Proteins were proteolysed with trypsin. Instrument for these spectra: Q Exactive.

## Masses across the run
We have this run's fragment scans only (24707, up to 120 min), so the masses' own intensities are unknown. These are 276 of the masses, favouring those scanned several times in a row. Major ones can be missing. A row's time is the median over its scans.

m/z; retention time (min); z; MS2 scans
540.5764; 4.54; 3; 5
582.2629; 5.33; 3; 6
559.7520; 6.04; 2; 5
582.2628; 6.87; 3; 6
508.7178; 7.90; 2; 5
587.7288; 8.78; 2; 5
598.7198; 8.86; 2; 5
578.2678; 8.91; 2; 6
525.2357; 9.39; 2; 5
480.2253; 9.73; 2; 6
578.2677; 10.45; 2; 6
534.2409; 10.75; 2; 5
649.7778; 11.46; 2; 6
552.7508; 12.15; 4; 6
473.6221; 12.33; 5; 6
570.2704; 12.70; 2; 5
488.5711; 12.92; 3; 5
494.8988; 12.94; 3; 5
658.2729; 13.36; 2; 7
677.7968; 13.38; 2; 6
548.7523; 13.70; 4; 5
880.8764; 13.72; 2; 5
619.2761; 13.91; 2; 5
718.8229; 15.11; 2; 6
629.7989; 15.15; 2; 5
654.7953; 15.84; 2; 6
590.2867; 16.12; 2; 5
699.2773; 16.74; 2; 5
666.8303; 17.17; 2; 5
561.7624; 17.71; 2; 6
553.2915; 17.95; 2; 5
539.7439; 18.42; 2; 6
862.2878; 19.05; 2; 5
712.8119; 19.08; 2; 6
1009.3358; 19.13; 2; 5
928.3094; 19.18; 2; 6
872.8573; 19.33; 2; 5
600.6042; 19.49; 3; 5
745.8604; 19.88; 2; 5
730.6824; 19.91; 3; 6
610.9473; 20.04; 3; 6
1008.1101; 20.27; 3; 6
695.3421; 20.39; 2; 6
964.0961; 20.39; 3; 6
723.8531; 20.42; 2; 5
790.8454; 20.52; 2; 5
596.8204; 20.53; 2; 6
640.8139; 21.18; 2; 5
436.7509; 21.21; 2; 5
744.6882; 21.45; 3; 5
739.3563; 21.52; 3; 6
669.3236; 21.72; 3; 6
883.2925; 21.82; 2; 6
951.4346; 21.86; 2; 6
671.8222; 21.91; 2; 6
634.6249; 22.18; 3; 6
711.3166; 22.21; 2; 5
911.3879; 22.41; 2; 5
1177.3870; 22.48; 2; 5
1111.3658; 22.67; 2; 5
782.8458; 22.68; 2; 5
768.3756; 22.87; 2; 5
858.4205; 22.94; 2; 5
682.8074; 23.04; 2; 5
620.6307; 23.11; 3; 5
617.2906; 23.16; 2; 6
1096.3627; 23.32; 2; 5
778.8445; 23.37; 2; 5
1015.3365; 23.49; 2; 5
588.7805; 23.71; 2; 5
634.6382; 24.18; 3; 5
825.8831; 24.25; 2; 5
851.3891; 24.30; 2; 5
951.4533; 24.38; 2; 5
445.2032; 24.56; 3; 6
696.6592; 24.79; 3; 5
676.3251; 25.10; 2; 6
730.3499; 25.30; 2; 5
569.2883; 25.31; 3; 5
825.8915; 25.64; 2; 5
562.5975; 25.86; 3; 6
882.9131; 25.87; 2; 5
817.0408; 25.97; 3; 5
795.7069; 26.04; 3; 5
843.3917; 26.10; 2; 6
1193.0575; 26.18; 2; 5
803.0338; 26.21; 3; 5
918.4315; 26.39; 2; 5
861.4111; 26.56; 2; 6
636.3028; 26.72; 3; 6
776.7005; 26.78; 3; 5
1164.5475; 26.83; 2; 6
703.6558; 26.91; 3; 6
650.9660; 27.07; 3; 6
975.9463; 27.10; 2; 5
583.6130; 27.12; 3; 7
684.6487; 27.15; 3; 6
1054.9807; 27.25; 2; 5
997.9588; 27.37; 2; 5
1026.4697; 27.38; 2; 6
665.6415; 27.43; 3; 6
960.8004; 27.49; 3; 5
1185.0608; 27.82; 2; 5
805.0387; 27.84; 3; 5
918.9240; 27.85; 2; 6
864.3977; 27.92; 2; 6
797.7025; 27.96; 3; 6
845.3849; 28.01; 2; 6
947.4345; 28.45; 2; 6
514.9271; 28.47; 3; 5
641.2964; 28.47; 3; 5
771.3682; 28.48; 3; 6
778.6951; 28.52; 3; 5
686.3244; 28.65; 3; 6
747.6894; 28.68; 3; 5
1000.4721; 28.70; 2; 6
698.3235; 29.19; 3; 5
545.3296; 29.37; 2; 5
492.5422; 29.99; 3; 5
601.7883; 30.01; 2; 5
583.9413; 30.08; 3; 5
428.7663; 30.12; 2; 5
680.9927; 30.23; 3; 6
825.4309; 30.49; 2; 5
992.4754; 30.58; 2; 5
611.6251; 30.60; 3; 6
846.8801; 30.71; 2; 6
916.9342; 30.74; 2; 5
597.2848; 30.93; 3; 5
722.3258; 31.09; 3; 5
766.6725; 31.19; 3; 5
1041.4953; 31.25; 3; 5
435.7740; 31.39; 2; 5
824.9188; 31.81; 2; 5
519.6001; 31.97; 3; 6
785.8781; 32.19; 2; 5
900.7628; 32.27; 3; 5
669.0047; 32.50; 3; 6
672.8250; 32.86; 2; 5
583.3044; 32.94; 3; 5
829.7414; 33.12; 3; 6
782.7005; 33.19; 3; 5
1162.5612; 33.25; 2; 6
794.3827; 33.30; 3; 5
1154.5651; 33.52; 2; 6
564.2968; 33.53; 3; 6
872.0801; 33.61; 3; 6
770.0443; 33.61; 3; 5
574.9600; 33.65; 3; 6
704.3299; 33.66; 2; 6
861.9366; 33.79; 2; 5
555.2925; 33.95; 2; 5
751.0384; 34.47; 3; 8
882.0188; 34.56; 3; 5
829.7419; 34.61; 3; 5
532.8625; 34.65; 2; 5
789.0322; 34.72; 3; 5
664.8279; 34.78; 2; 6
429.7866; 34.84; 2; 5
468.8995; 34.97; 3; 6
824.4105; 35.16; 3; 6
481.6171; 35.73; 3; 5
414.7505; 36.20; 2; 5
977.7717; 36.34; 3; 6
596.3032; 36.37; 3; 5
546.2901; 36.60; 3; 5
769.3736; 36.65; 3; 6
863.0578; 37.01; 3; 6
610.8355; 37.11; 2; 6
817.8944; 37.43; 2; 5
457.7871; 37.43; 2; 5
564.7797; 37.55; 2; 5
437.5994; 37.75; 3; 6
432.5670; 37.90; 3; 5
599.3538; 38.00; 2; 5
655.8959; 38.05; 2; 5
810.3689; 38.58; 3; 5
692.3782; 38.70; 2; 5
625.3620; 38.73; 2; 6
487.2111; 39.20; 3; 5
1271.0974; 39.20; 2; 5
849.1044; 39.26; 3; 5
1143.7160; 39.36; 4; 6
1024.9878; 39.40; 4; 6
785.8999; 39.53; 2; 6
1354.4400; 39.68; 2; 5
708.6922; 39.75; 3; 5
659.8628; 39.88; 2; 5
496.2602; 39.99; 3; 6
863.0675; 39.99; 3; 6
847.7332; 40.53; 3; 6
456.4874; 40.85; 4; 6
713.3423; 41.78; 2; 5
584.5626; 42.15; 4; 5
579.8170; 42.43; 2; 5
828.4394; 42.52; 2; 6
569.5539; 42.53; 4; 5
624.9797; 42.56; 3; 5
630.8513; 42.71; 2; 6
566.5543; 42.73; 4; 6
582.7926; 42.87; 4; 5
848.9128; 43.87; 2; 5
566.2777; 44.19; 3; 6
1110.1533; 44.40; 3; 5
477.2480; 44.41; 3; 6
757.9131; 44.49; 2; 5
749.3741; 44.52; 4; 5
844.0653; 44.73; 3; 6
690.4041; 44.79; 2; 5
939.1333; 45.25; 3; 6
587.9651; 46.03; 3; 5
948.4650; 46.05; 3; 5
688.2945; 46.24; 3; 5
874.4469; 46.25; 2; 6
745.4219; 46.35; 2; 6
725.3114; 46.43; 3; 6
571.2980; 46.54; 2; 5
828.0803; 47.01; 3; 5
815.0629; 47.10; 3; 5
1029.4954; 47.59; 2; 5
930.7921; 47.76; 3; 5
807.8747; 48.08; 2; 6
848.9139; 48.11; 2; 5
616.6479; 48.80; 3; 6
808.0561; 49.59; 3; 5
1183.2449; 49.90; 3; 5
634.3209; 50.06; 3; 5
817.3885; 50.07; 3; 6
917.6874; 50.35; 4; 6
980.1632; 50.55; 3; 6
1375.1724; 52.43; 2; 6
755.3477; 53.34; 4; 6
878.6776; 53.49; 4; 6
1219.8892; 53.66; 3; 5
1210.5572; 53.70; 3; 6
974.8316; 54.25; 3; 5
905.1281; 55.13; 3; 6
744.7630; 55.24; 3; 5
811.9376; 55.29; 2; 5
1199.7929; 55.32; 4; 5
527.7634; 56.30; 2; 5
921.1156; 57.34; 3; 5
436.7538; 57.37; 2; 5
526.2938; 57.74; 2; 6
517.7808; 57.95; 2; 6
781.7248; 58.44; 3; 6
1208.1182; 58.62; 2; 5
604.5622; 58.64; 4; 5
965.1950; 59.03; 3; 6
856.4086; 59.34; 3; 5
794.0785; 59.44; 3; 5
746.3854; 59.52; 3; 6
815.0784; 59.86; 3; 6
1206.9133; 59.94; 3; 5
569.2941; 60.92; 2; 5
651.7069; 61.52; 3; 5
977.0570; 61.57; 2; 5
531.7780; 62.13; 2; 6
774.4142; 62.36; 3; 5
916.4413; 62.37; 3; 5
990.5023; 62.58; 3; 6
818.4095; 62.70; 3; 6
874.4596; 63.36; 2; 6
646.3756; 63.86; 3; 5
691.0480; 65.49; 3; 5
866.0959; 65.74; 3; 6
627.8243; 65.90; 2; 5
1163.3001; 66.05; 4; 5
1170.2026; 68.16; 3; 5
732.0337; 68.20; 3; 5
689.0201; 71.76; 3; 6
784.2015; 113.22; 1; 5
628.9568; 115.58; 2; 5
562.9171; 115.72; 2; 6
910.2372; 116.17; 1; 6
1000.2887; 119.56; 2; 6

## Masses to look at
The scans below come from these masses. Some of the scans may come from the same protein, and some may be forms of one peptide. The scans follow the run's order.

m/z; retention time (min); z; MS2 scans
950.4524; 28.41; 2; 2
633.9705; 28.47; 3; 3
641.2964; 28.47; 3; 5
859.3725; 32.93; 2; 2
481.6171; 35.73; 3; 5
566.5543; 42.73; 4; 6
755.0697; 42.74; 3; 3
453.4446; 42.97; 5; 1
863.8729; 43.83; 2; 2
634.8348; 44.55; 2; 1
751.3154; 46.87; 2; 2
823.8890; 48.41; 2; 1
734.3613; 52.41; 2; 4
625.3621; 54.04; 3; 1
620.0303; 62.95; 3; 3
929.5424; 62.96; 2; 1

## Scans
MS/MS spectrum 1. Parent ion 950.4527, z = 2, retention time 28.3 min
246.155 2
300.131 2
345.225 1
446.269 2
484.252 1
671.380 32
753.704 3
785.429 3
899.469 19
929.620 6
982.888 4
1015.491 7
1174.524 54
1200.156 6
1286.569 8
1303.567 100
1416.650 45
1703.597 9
Candidate: AINGQIEC(cam)DGGNPQTVAR
ID confidence: very high, 99%
Matched peaks:
- y2+, 246.155
- internal NGQ, 300.131
- y3+, 345.225
- y4+, 446.269
- b5+, 484.252
- y6+, 671.380
- y7+, 785.429
- y9+, 899.469
- y11+, 1174.524
- y12+, 1303.567
- y13+, 1416.650

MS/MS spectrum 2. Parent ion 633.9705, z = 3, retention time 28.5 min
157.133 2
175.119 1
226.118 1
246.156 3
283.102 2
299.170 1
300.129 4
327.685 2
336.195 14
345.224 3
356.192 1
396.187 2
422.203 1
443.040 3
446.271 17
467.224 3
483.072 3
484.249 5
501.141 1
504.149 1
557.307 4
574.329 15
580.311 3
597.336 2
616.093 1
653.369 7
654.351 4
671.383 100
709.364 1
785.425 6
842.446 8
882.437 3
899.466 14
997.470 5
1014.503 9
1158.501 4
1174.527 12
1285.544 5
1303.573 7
Same neutral mass as scan 1, at another charge and at about the same time. Shared peaks include that scan's y2+, y3+, y4+, y6+, y7+, y9+, y11+ and y12+.
Candidate: AINGQIEC(cam)DGGNPQTVAR
ID confidence: very high, 99%
Matched peaks:
- a2+, 157.133
- y1+, 175.119
- internal PQ, 226.118
- y2+, 246.156
- b3+, 299.170
- internal NGQ, 300.129
- y6-NH3++, 327.685
- y6++, 336.195
- y3+, 345.224
- b4+, 356.192
- y4+, 446.271
- b5-NH3+, 467.224
- b5+, 484.249
- y5-NH3+, 557.307
- y5+, 574.329
- b6-NH3+, 580.311
- b6+, 597.336
- y6-H2O+, 653.369
- y6-NH3+, 654.351
- y6+, 671.383
- y7+, 785.425
- y8+, 842.446
- y9-NH3+, 882.437
- y9+, 899.466
- y10-NH3+, 997.470
- y10+, 1014.503
- y11+, 1174.527
- y12+, 1303.573

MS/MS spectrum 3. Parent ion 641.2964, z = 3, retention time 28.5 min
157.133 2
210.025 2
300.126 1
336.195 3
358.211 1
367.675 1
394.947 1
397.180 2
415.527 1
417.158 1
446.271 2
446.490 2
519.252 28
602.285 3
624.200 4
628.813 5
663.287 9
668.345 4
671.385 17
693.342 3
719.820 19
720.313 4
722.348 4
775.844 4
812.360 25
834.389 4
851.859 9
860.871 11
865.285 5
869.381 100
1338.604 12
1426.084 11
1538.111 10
Candidate: AINGQIEC(cam)DGGNPQTVAR plus a sodium ion in place of a proton (+21.982 Da), site not determined
ID confidence: low, 40%
Alternative assignments: something else [low, 60%]
Matched peaks:
- a2+, 157.133
- y6++, 336.195
- internal GNPQ, 397.180
- y4+, 446.271
- y6+, 671.385
- y13++, 719.820
- y15++, 812.360
- y16-NH3++, 860.871
- y16++, 869.381

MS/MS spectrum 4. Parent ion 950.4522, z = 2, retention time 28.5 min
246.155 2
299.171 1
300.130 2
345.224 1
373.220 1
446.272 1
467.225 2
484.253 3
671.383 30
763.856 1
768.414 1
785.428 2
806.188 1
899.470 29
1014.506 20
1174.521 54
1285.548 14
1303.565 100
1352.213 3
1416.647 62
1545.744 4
The same neutral mass as scan 2, at another charge and at about the same time. The peaks in common include that scan's y3+, y4+, y6+, y7+, y9+, y10+, y11+ and y12+.
Candidate: AINGQIEC(cam)DGGNPQTVAR
ID confidence: very high, 99%
Matched peaks:
- y2+, 246.155
- b3+, 299.171
- internal NGQ, 300.130
- y3+, 345.224
- y4+, 446.272
- b5-NH3+, 467.225
- b5+, 484.253
- y6+, 671.383
- y14-H2O++, 763.856
- y7+, 785.428
- y9+, 899.470
- y10+, 1014.506
- y11+, 1174.521
- y12-H2O+, 1285.548
- y12+, 1303.565
- y13+, 1416.647

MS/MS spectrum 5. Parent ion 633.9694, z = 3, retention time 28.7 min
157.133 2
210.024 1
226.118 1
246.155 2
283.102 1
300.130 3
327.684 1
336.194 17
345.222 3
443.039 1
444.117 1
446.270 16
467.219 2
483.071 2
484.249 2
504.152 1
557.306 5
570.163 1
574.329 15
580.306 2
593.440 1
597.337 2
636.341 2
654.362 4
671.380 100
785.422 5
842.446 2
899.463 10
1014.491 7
Same precursor as scan 2 and at about the same time. Recurring here: that scan's y4+, y5+, y6+, y6++, y7+, y8+, y9+ and y10+.
Candidate: AINGQIEC(cam)DGGNPQTVAR
ID confidence: very high, 99%
Matched peaks:
- a2+, 157.133
- internal PQ, 226.118
- y2+, 246.155
- internal NGQ, 300.130
- y6-NH3++, 327.684
- y6++, 336.194
- y3+, 345.222
- y4+, 446.270
- b5-NH3+, 467.219
- b5+, 484.249
- y5-NH3+, 557.306
- y5+, 574.329
- b6-NH3+, 580.306
- b6+, 597.337
- y6+, 671.380
- y7+, 785.422
- y8+, 842.446
- y9+, 899.463
- y10+, 1014.491

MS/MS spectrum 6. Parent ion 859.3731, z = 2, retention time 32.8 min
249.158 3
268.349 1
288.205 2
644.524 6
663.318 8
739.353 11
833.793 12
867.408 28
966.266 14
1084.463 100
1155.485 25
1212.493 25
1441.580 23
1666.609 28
Candidate: LYDNGAGC(cam)GAC(cam)YQIR
ID confidence: high, 90%
Matched peaks:
- a2+, 249.158
- y2+, 288.205
- y5+, 739.353
- y7+, 867.408
- y9+, 1084.463
- y10+, 1155.485
- y13+, 1441.580

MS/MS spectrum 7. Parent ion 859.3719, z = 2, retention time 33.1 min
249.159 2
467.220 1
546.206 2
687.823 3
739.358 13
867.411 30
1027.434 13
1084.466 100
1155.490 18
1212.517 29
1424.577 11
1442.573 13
Same precursor as scan 6 and at about the same time. The peaks in common include scan 6's y5+, y7+, y9+ and y10+.
Candidate: LYDNGAGC(cam)GAC(cam)YQIR
ID confidence: high, 90%
Matched peaks:
- a2+, 249.159
- y5+, 739.358
- y7+, 867.411
- y8+, 1027.434
- y9+, 1084.466
- y10+, 1155.490
- y11+, 1212.517
- y13-NH3+, 1424.577

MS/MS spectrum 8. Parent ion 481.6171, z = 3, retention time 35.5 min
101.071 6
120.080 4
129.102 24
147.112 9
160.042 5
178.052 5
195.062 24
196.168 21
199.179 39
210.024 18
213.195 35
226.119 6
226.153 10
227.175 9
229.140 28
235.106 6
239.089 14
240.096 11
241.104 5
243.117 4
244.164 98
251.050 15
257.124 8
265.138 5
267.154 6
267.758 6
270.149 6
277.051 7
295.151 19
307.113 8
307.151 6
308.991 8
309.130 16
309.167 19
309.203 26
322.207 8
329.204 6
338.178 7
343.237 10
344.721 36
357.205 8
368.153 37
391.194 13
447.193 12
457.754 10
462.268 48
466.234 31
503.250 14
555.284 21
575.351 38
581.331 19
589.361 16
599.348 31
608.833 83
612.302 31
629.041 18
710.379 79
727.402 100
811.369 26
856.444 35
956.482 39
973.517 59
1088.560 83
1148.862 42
Candidate: IIKDFVQQQVPK
ID confidence: very high, 99%
Matched peaks:
- Imm-Q, 101.071
- Imm-F, 120.080
- y1-H2O+, 129.102
- y1+, 147.112
- a2+, 199.179
- y2-H2O+, 226.153
- b2+, 227.175
- y2+, 244.164
- y3+, 343.237
- internal KDF, 391.194
- y5+, 599.348
- y10++, 608.833
- y6-NH3+, 710.379
- y6+, 727.402
- y9+, 1088.560

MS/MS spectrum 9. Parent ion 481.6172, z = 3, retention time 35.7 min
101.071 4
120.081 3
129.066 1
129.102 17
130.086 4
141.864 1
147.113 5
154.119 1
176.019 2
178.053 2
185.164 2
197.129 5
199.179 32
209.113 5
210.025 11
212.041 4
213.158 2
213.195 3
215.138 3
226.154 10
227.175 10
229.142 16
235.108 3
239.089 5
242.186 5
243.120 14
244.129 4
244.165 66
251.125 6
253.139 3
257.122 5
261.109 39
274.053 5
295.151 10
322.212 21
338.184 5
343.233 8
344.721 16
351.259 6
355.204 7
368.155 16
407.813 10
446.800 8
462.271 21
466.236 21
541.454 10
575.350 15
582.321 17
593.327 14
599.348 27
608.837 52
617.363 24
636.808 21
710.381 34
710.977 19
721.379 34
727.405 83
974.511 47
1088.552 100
Same precursor as scan 8 and at about the same time. Shared peaks include that scan's b2+, y1+, y2+, y3+, y5+, y6+ and y10++.
Candidate: IIKDFVQQQVPK
ID confidence: very high, 99%
Matched peaks:
- Imm-Q, 101.071
- Imm-F, 120.081
- y1-H2O+, 129.102
- y1-NH3+, 130.086
- y1+, 147.113
- internal VP, 197.129
- a2+, 199.179
- y2-H2O+, 226.154
- b2+, 227.175
- internal IK, 242.186
- internal KD, 244.129
- y2+, 244.165
- internal QQ, 257.122
- y3+, 343.233
- y5-NH3+, 582.321
- y5+, 599.348
- y10++, 608.837
- b5+, 617.363
- y6-NH3+, 710.381
- y6+, 727.405

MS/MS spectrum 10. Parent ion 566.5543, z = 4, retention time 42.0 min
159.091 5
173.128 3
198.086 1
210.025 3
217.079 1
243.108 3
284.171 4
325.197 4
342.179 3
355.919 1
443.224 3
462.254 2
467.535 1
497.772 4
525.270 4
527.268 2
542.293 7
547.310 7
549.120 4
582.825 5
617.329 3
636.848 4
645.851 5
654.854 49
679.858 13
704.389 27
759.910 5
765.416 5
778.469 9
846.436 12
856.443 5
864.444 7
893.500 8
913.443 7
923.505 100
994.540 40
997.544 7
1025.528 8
Candidate: TVNQVWQVGSAVTDGRPAIHK
ID confidence: very high, 99%
Matched peaks:
- Imm-W, 159.091
- a2+, 173.128
- internal NQ, 243.108
- y2+, 284.171
- internal RPA, 325.197
- internal VNQ, 342.179
- b4+, 443.224
- y9++, 497.772
- b5-NH3+, 525.270
- b5+, 542.293
- y10++, 547.310
- y11++, 582.825
- y12-H2O++, 617.329
- y13-H2O++, 645.851
- y13++, 654.854
- y14++, 704.389
- y15-NH3++, 759.910
- y7+, 778.469
- b7+, 856.443
- y8+, 893.500
- y9+, 994.540

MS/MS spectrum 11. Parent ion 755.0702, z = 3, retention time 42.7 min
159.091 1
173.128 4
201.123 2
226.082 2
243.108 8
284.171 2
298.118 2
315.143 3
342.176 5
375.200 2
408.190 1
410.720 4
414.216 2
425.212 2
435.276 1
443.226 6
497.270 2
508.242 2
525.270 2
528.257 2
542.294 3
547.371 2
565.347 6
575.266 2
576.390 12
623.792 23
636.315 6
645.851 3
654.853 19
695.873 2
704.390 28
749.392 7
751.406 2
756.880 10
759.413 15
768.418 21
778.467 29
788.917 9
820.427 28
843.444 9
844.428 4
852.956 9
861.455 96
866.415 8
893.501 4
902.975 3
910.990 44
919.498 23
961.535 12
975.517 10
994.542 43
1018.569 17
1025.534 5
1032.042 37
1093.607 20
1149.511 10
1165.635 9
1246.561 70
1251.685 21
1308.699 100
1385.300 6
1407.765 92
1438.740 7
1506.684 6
The same neutral mass as scan 10, at another charge. Recurring here: that scan's b4+, b5+, y2+, y7+, y8+, y9+, y13++ and y14++.
Candidate: TVNQVWQVGSAVTDGRPAIHK
ID confidence: very high, 99%
Matched peaks:
- Imm-W, 159.091
- a2+, 173.128
- b2+, 201.123
- internal NQ, 243.108
- y2+, 284.171
- internal WQ, 315.143
- internal VNQ, 342.176
- internal QVW, 414.216
- b4-H2O+, 425.212
- b4+, 443.226
- b5-NH3+, 525.270
- internal NQVW, 528.257
- b5+, 542.294
- y5+, 565.347
- y13-H2O++, 645.851
- y13++, 654.853
- y14-NH3++, 695.873
- y14++, 704.390
- parent-NH3+++, 749.392
- y15-H2O++, 759.413
- y15++, 768.418
- y7+, 778.467
- y16++, 861.455
- y8+, 893.501
- y17++, 910.990
- y9+, 994.542
- y19++, 1032.042
- y10+, 1093.607
- y12+, 1251.685
- y13+, 1308.699
- y14+, 1407.765

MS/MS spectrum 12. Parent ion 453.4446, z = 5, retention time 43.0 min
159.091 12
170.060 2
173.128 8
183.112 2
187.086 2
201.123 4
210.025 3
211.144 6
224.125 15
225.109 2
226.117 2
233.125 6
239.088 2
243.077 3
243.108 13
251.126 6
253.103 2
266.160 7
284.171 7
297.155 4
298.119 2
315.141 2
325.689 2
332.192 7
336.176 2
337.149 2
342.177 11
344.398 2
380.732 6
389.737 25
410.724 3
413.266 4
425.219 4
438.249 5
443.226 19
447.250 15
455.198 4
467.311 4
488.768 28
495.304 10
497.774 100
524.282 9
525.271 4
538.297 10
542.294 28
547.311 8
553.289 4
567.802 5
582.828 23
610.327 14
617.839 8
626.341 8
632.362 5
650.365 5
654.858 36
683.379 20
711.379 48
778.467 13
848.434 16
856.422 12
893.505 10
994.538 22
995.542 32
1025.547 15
The same neutral mass as scan 10, in a different charge state. The peaks in common include scan 10's y2+, y7+, y8+, y9+, y9++, y10++, y11++ and y13++.
Candidate: TVNQVWQVGSAVTDGRPAIHK
ID confidence: very high, 99%
Matched peaks:
- Imm-W, 159.091
- a2+, 173.128
- b2-H2O+, 183.112
- b2+, 201.123
- internal NQ, 243.108
- y2-H2O+, 266.160
- y2+, 284.171
- b3-H2O+, 297.155
- y9+++, 332.192
- internal VNQ, 342.177
- y7++, 389.737
- b4-H2O+, 425.219
- y8-H2O++, 438.249
- b4+, 443.226
- y8++, 447.250
- y9-H2O++, 488.768
- y9++, 497.774
- b5-H2O+, 524.282
- b5-NH3+, 525.271
- y10-H2O++, 538.297
- b5+, 542.294
- y10++, 547.311
- y11++, 582.828
- y12-NH3++, 617.839
- y12++, 626.341
- y13++, 654.858
- y7+, 778.467
- b7+, 856.422
- y8+, 893.505
- y9+, 994.538

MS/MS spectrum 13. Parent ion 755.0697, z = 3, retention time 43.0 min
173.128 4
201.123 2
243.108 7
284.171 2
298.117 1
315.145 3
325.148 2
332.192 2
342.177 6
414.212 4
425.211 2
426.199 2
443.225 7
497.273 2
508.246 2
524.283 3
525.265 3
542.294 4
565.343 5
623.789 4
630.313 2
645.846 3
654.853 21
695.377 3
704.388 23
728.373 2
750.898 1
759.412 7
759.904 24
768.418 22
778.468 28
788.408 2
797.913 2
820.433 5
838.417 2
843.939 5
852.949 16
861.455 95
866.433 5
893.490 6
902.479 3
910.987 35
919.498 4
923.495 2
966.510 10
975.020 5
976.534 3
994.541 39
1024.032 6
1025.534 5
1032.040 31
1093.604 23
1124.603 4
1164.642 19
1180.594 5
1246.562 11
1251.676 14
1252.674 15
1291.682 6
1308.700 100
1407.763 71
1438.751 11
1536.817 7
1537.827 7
Same neutral mass as scan 12, in a different charge state and at about the same time. Shared peaks include scan 12's b2+, b4+, b5+, y2+, y7+, y8+, y9+ and y13++.
Candidate: TVNQVWQVGSAVTDGRPAIHK
ID confidence: very high, 99%
Matched peaks:
- a2+, 173.128
- b2+, 201.123
- internal NQ, 243.108
- y2+, 284.171
- internal WQ, 315.145
- internal VNQ, 342.177
- internal QVW, 414.212
- b4-H2O+, 425.211
- b4-NH3+, 426.199
- b4+, 443.225
- b5-H2O+, 524.283
- b5-NH3+, 525.265
- b5+, 542.294
- y5+, 565.343
- y13-H2O++, 645.846
- y13++, 654.853
- y14-H2O++, 695.377
- y14++, 704.388
- b6+, 728.373
- y15-H2O++, 759.412
- y15-NH3++, 759.904
- y15++, 768.418
- y7+, 778.468
- b7-H2O+, 838.417
- y16-NH3++, 852.949
- y16++, 861.455
- y8+, 893.490
- y17-NH3++, 902.479
- y17++, 910.987
- y18-NH3++, 966.510
- y18++, 975.020
- y9-H2O+, 976.534
- y9+, 994.541
- y19++, 1032.040
- y10+, 1093.604
- y11+, 1164.642
- y12+, 1251.676
- y12+ iso1, 1252.674
- y13-NH3+, 1291.682
- y13+, 1308.700
- y14+, 1407.763

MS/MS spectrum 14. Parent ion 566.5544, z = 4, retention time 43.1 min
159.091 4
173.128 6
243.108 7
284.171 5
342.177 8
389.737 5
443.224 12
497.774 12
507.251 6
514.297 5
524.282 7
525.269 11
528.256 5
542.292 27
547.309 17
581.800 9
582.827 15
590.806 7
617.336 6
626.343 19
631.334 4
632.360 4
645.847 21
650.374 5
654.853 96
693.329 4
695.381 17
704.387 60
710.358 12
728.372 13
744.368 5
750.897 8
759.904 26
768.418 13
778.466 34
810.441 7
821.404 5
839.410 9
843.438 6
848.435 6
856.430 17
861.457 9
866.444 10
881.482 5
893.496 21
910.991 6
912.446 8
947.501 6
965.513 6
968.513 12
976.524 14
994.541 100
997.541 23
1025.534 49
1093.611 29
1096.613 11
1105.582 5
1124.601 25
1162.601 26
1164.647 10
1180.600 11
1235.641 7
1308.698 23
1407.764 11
Same neutral mass as scan 11, at another charge and at about the same time. The peaks in common include scan 11's y10+, y13+, y13++, y14+, y14++, y15++, y16++ and y17++.
Candidate: TVNQVWQVGSAVTDGRPAIHK
ID confidence: very high, 99%
Matched peaks:
- Imm-W, 159.091
- a2+, 173.128
- internal NQ, 243.108
- y2+, 284.171
- internal VNQ, 342.177
- y7++, 389.737
- b4+, 443.224
- y9++, 497.774
- a5+, 514.297
- b5-H2O+, 524.282
- b5-NH3+, 525.269
- internal NQVW, 528.256
- b5+, 542.292
- y10++, 547.309
- y11++, 582.827
- y12-H2O++, 617.336
- y12++, 626.343
- y13-H2O++, 645.847
- y13++, 654.853
- y14-H2O++, 695.381
- y14++, 704.387
- b6-H2O+, 710.358
- b6+, 728.372
- y15-NH3++, 759.904
- y15++, 768.418
- y7+, 778.466
- b7-NH3+, 839.410
- b7+, 856.430
- y16++, 861.457
- y8+, 893.496
- y17++, 910.991
- y9-H2O+, 976.524
- y9+, 994.541
- y10+, 1093.611
- y11+, 1164.647
- y13+, 1308.698
- y14+, 1407.764

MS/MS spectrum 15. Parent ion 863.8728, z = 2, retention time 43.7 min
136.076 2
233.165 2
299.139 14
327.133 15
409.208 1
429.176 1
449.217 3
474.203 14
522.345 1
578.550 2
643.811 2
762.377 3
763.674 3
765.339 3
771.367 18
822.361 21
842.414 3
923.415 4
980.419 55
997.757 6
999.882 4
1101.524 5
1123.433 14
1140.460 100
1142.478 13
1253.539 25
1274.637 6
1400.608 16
Candidate: YYFIC(cam)GTGGC(cam)VNGMK
ID confidence: very high, 99%
Matched peaks:
- Imm-Y, 136.076
- a2+, 299.139
- b2+, 327.133
- y4+, 449.217
- b3+, 474.203
- y7+, 765.339
- y8+, 822.361
- y9+, 923.415
- y10+, 980.419
- y11-NH3+, 1123.433
- y11+, 1140.460
- y12+, 1253.539
- y13+, 1400.608

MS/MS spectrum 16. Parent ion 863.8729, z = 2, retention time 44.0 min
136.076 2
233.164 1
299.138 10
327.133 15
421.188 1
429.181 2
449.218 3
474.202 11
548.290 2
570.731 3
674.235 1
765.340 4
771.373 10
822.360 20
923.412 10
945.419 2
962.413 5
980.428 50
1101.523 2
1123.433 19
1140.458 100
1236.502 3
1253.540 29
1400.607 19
Same precursor as scan 15 and at about the same time. Shared peaks include scan 15's y4+, y7+, y8+, y9+, y10+, y11+, y12+ and y13+.
Candidate: YYFIC(cam)GTGGC(cam)VNGMK
ID confidence: very high, 99%
Matched peaks:
- Imm-Y, 136.076
- a2+, 299.138
- b2+, 327.133
- internal FIC(cam), 421.188
- y4+, 449.218
- b3+, 474.202
- y5+, 548.290
- y11++, 570.731
- y7+, 765.340
- y8+, 822.360
- y9+, 923.412
- b8+, 962.413
- y10+, 980.428
- y11-NH3+, 1123.433
- y11+, 1140.458
- y12-NH3+, 1236.502
- y12+, 1253.540
- y13+, 1400.607

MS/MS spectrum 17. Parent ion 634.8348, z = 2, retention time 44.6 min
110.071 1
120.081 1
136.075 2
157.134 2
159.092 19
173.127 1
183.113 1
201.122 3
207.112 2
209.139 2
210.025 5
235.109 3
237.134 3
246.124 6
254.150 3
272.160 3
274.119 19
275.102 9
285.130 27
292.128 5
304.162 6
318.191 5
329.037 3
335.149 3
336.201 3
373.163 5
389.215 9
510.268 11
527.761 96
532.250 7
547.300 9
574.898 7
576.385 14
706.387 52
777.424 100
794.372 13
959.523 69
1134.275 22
Candidate: HVVSSPVAISWS
ID confidence: very high, 99%
Matched peaks:
- Imm-H, 110.071
- Imm-W, 159.092
- internal IS-CO, 173.127
- internal IS-H2O, 183.113
- internal IS, 201.122
- a2+, 209.139
- b2+, 237.134
- internal AIS-H2O, 254.150
- internal AIS, 272.160
- y2-H2O+, 274.119
- y2+, 292.128
- b6++, 304.162
- b3-H2O+, 318.191
- b3+, 336.201
- b8++, 389.215
- b5+, 510.268
- b7+, 706.387
- b8+, 777.424
- b10-H2O+, 959.523

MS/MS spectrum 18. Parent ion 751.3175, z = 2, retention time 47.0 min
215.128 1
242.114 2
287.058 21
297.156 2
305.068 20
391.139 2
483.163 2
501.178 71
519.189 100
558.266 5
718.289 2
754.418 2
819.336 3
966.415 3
Candidate: SGPMYFTC(cam)PTFGH
ID confidence: high, 90%
Matched peaks:
- b3+, 242.114
- y5+, 558.266
- y6+, 718.289
- y7+, 819.336
- y8+, 966.415

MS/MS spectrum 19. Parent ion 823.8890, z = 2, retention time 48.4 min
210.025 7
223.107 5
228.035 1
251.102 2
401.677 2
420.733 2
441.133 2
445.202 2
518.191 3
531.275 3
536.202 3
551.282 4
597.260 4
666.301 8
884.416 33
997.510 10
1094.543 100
Candidate: SYSTNPIAFDADFAK
ID confidence: high, 90%
Matched peaks:
- a2+, 223.107
- b2+, 251.102
- b5-NH3+, 536.202
- y5+, 551.282
- y6+, 666.301
- y8+, 884.416
- y9+, 997.510
- y10+, 1094.543

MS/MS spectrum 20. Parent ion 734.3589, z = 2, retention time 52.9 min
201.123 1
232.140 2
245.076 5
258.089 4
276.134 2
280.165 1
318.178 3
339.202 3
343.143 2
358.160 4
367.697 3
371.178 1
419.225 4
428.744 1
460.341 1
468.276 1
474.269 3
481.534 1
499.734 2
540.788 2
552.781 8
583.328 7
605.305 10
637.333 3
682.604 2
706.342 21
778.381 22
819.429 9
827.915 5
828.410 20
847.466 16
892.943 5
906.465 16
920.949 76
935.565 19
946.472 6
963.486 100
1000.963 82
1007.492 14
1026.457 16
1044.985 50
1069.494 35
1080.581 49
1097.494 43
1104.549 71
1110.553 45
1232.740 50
Candidate: EDLFGSITWTNGK
ID confidence: very high, 99%
Matched peaks:
- b2+, 245.076
- y3+, 318.178
- b3+, 358.160
- y4+, 419.225
- y5+, 605.305
- y6+, 706.342
- y7+, 819.429
- y8+, 906.465
- y9-NH3+, 946.472
- y9+, 963.486
- y10+, 1110.553

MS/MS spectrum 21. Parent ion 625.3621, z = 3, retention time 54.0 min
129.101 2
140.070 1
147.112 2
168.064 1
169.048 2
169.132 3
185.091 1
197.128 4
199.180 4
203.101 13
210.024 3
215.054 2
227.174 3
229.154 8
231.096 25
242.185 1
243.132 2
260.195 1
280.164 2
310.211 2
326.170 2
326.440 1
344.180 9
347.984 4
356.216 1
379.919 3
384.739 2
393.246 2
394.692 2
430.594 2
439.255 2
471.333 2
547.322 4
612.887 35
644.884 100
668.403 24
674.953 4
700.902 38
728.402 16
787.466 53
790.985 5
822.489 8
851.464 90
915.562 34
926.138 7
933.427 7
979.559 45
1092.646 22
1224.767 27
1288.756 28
Candidate: TELIEPVIKPM(ox)LSFLK
ID confidence: very high, 99%
Matched peaks:
- y1-H2O+, 129.101
- y1+, 147.112
- internal PV-CO, 169.132
- internal PV, 197.128
- internal LI-CO, 199.180
- a2+, 203.101
- internal LI, 227.174
- b2+, 231.096
- y2-H2O+, 242.185
- internal EL, 243.132
- y2+, 260.195
- internal PVI, 310.211
- b3-H2O+, 326.170
- b3+, 344.180
- internal ELI, 356.216
- b4-H2O+, 439.255
- y11-CH4SO++, 612.887
- y11++, 644.884
- y7-CH4SO+, 787.466
- y14++, 822.489
- y7+, 851.464
- y8-CH4SO+, 915.562
- y8+, 979.559
- y9+, 1092.646
- y11-CH4SO+, 1224.767
- y11+, 1288.756

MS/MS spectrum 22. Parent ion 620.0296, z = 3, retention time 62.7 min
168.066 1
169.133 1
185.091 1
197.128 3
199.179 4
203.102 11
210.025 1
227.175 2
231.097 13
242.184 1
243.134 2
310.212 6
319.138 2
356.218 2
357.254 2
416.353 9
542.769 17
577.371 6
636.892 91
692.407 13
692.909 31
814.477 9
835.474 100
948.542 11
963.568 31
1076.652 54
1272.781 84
Against scan 21, the neutral mass is about 16.00 Da lighter. The peaks in common include scan 21's b2+. Moved by the same mass, divided by the ion's charge: that scan's y7+ to 835.474, y8+ to 963.568, y9+ to 1076.652, y11+ to 1272.781, y11++ to 636.892.
Candidate: TELIEPVIKPMLSFLK
ID confidence: high, 90%
Matched peaks:
- internal PV-CO, 169.133
- internal PV, 197.128
- internal LI-CO, 199.179
- a2+, 203.102
- internal LI, 227.175
- b2+, 231.097
- y2-H2O+, 242.184
- internal EL, 243.134
- internal PVI, 310.212
- internal ELI, 356.218
- y11++, 636.892
- y12-H2O++, 692.407
- y7+, 835.474
- y8+, 963.568
- y9+, 1076.652
- y11+, 1272.781

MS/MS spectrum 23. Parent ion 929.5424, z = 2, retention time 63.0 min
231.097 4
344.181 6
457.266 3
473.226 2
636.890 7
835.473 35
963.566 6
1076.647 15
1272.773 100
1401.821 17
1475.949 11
Same neutral mass as scan 22, in a different charge state and at about the same time. Recurring here: that scan's b2+, y7+, y8+, y9+, y11+ and y11++.
Candidate: TELIEPVIKPMLSFLK
ID confidence: high, 90%
Matched peaks:
- b2+, 231.097
- b3+, 344.181
- b4+, 457.266
- y11++, 636.890
- y7+, 835.473
- y8+, 963.566
- y9+, 1076.647
- y11+, 1272.773
- y12+, 1401.821

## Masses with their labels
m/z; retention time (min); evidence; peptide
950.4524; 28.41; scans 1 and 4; AINGQIEC(cam)DGGNPQTVAR
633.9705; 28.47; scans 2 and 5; AINGQIEC(cam)DGGNPQTVAR
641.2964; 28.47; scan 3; AINGQIEC(cam)DGGNPQTVAR + a sodium ion in place of a proton (+21.982 Da) (site open) (only a guess)
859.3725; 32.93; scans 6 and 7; LYDNGAGC(cam)GAC(cam)YQIR
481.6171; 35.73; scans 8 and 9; IIKDFVQQQVPK
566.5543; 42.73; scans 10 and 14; TVNQVWQVGSAVTDGRPAIHK
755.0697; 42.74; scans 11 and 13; TVNQVWQVGSAVTDGRPAIHK
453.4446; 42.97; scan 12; TVNQVWQVGSAVTDGRPAIHK
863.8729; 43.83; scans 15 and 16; YYFIC(cam)GTGGC(cam)VNGMK
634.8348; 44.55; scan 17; HVVSSPVAISWS
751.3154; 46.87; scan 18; SGPMYFTC(cam)PTFGH
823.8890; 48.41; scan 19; SYSTNPIAFDADFAK
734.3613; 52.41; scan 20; EDLFGSITWTNGK
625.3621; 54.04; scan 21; TELIEPVIKPM(ox)LSFLK
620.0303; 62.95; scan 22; TELIEPVIKPMLSFLK
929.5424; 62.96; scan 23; TELIEPVIKPMLSFLK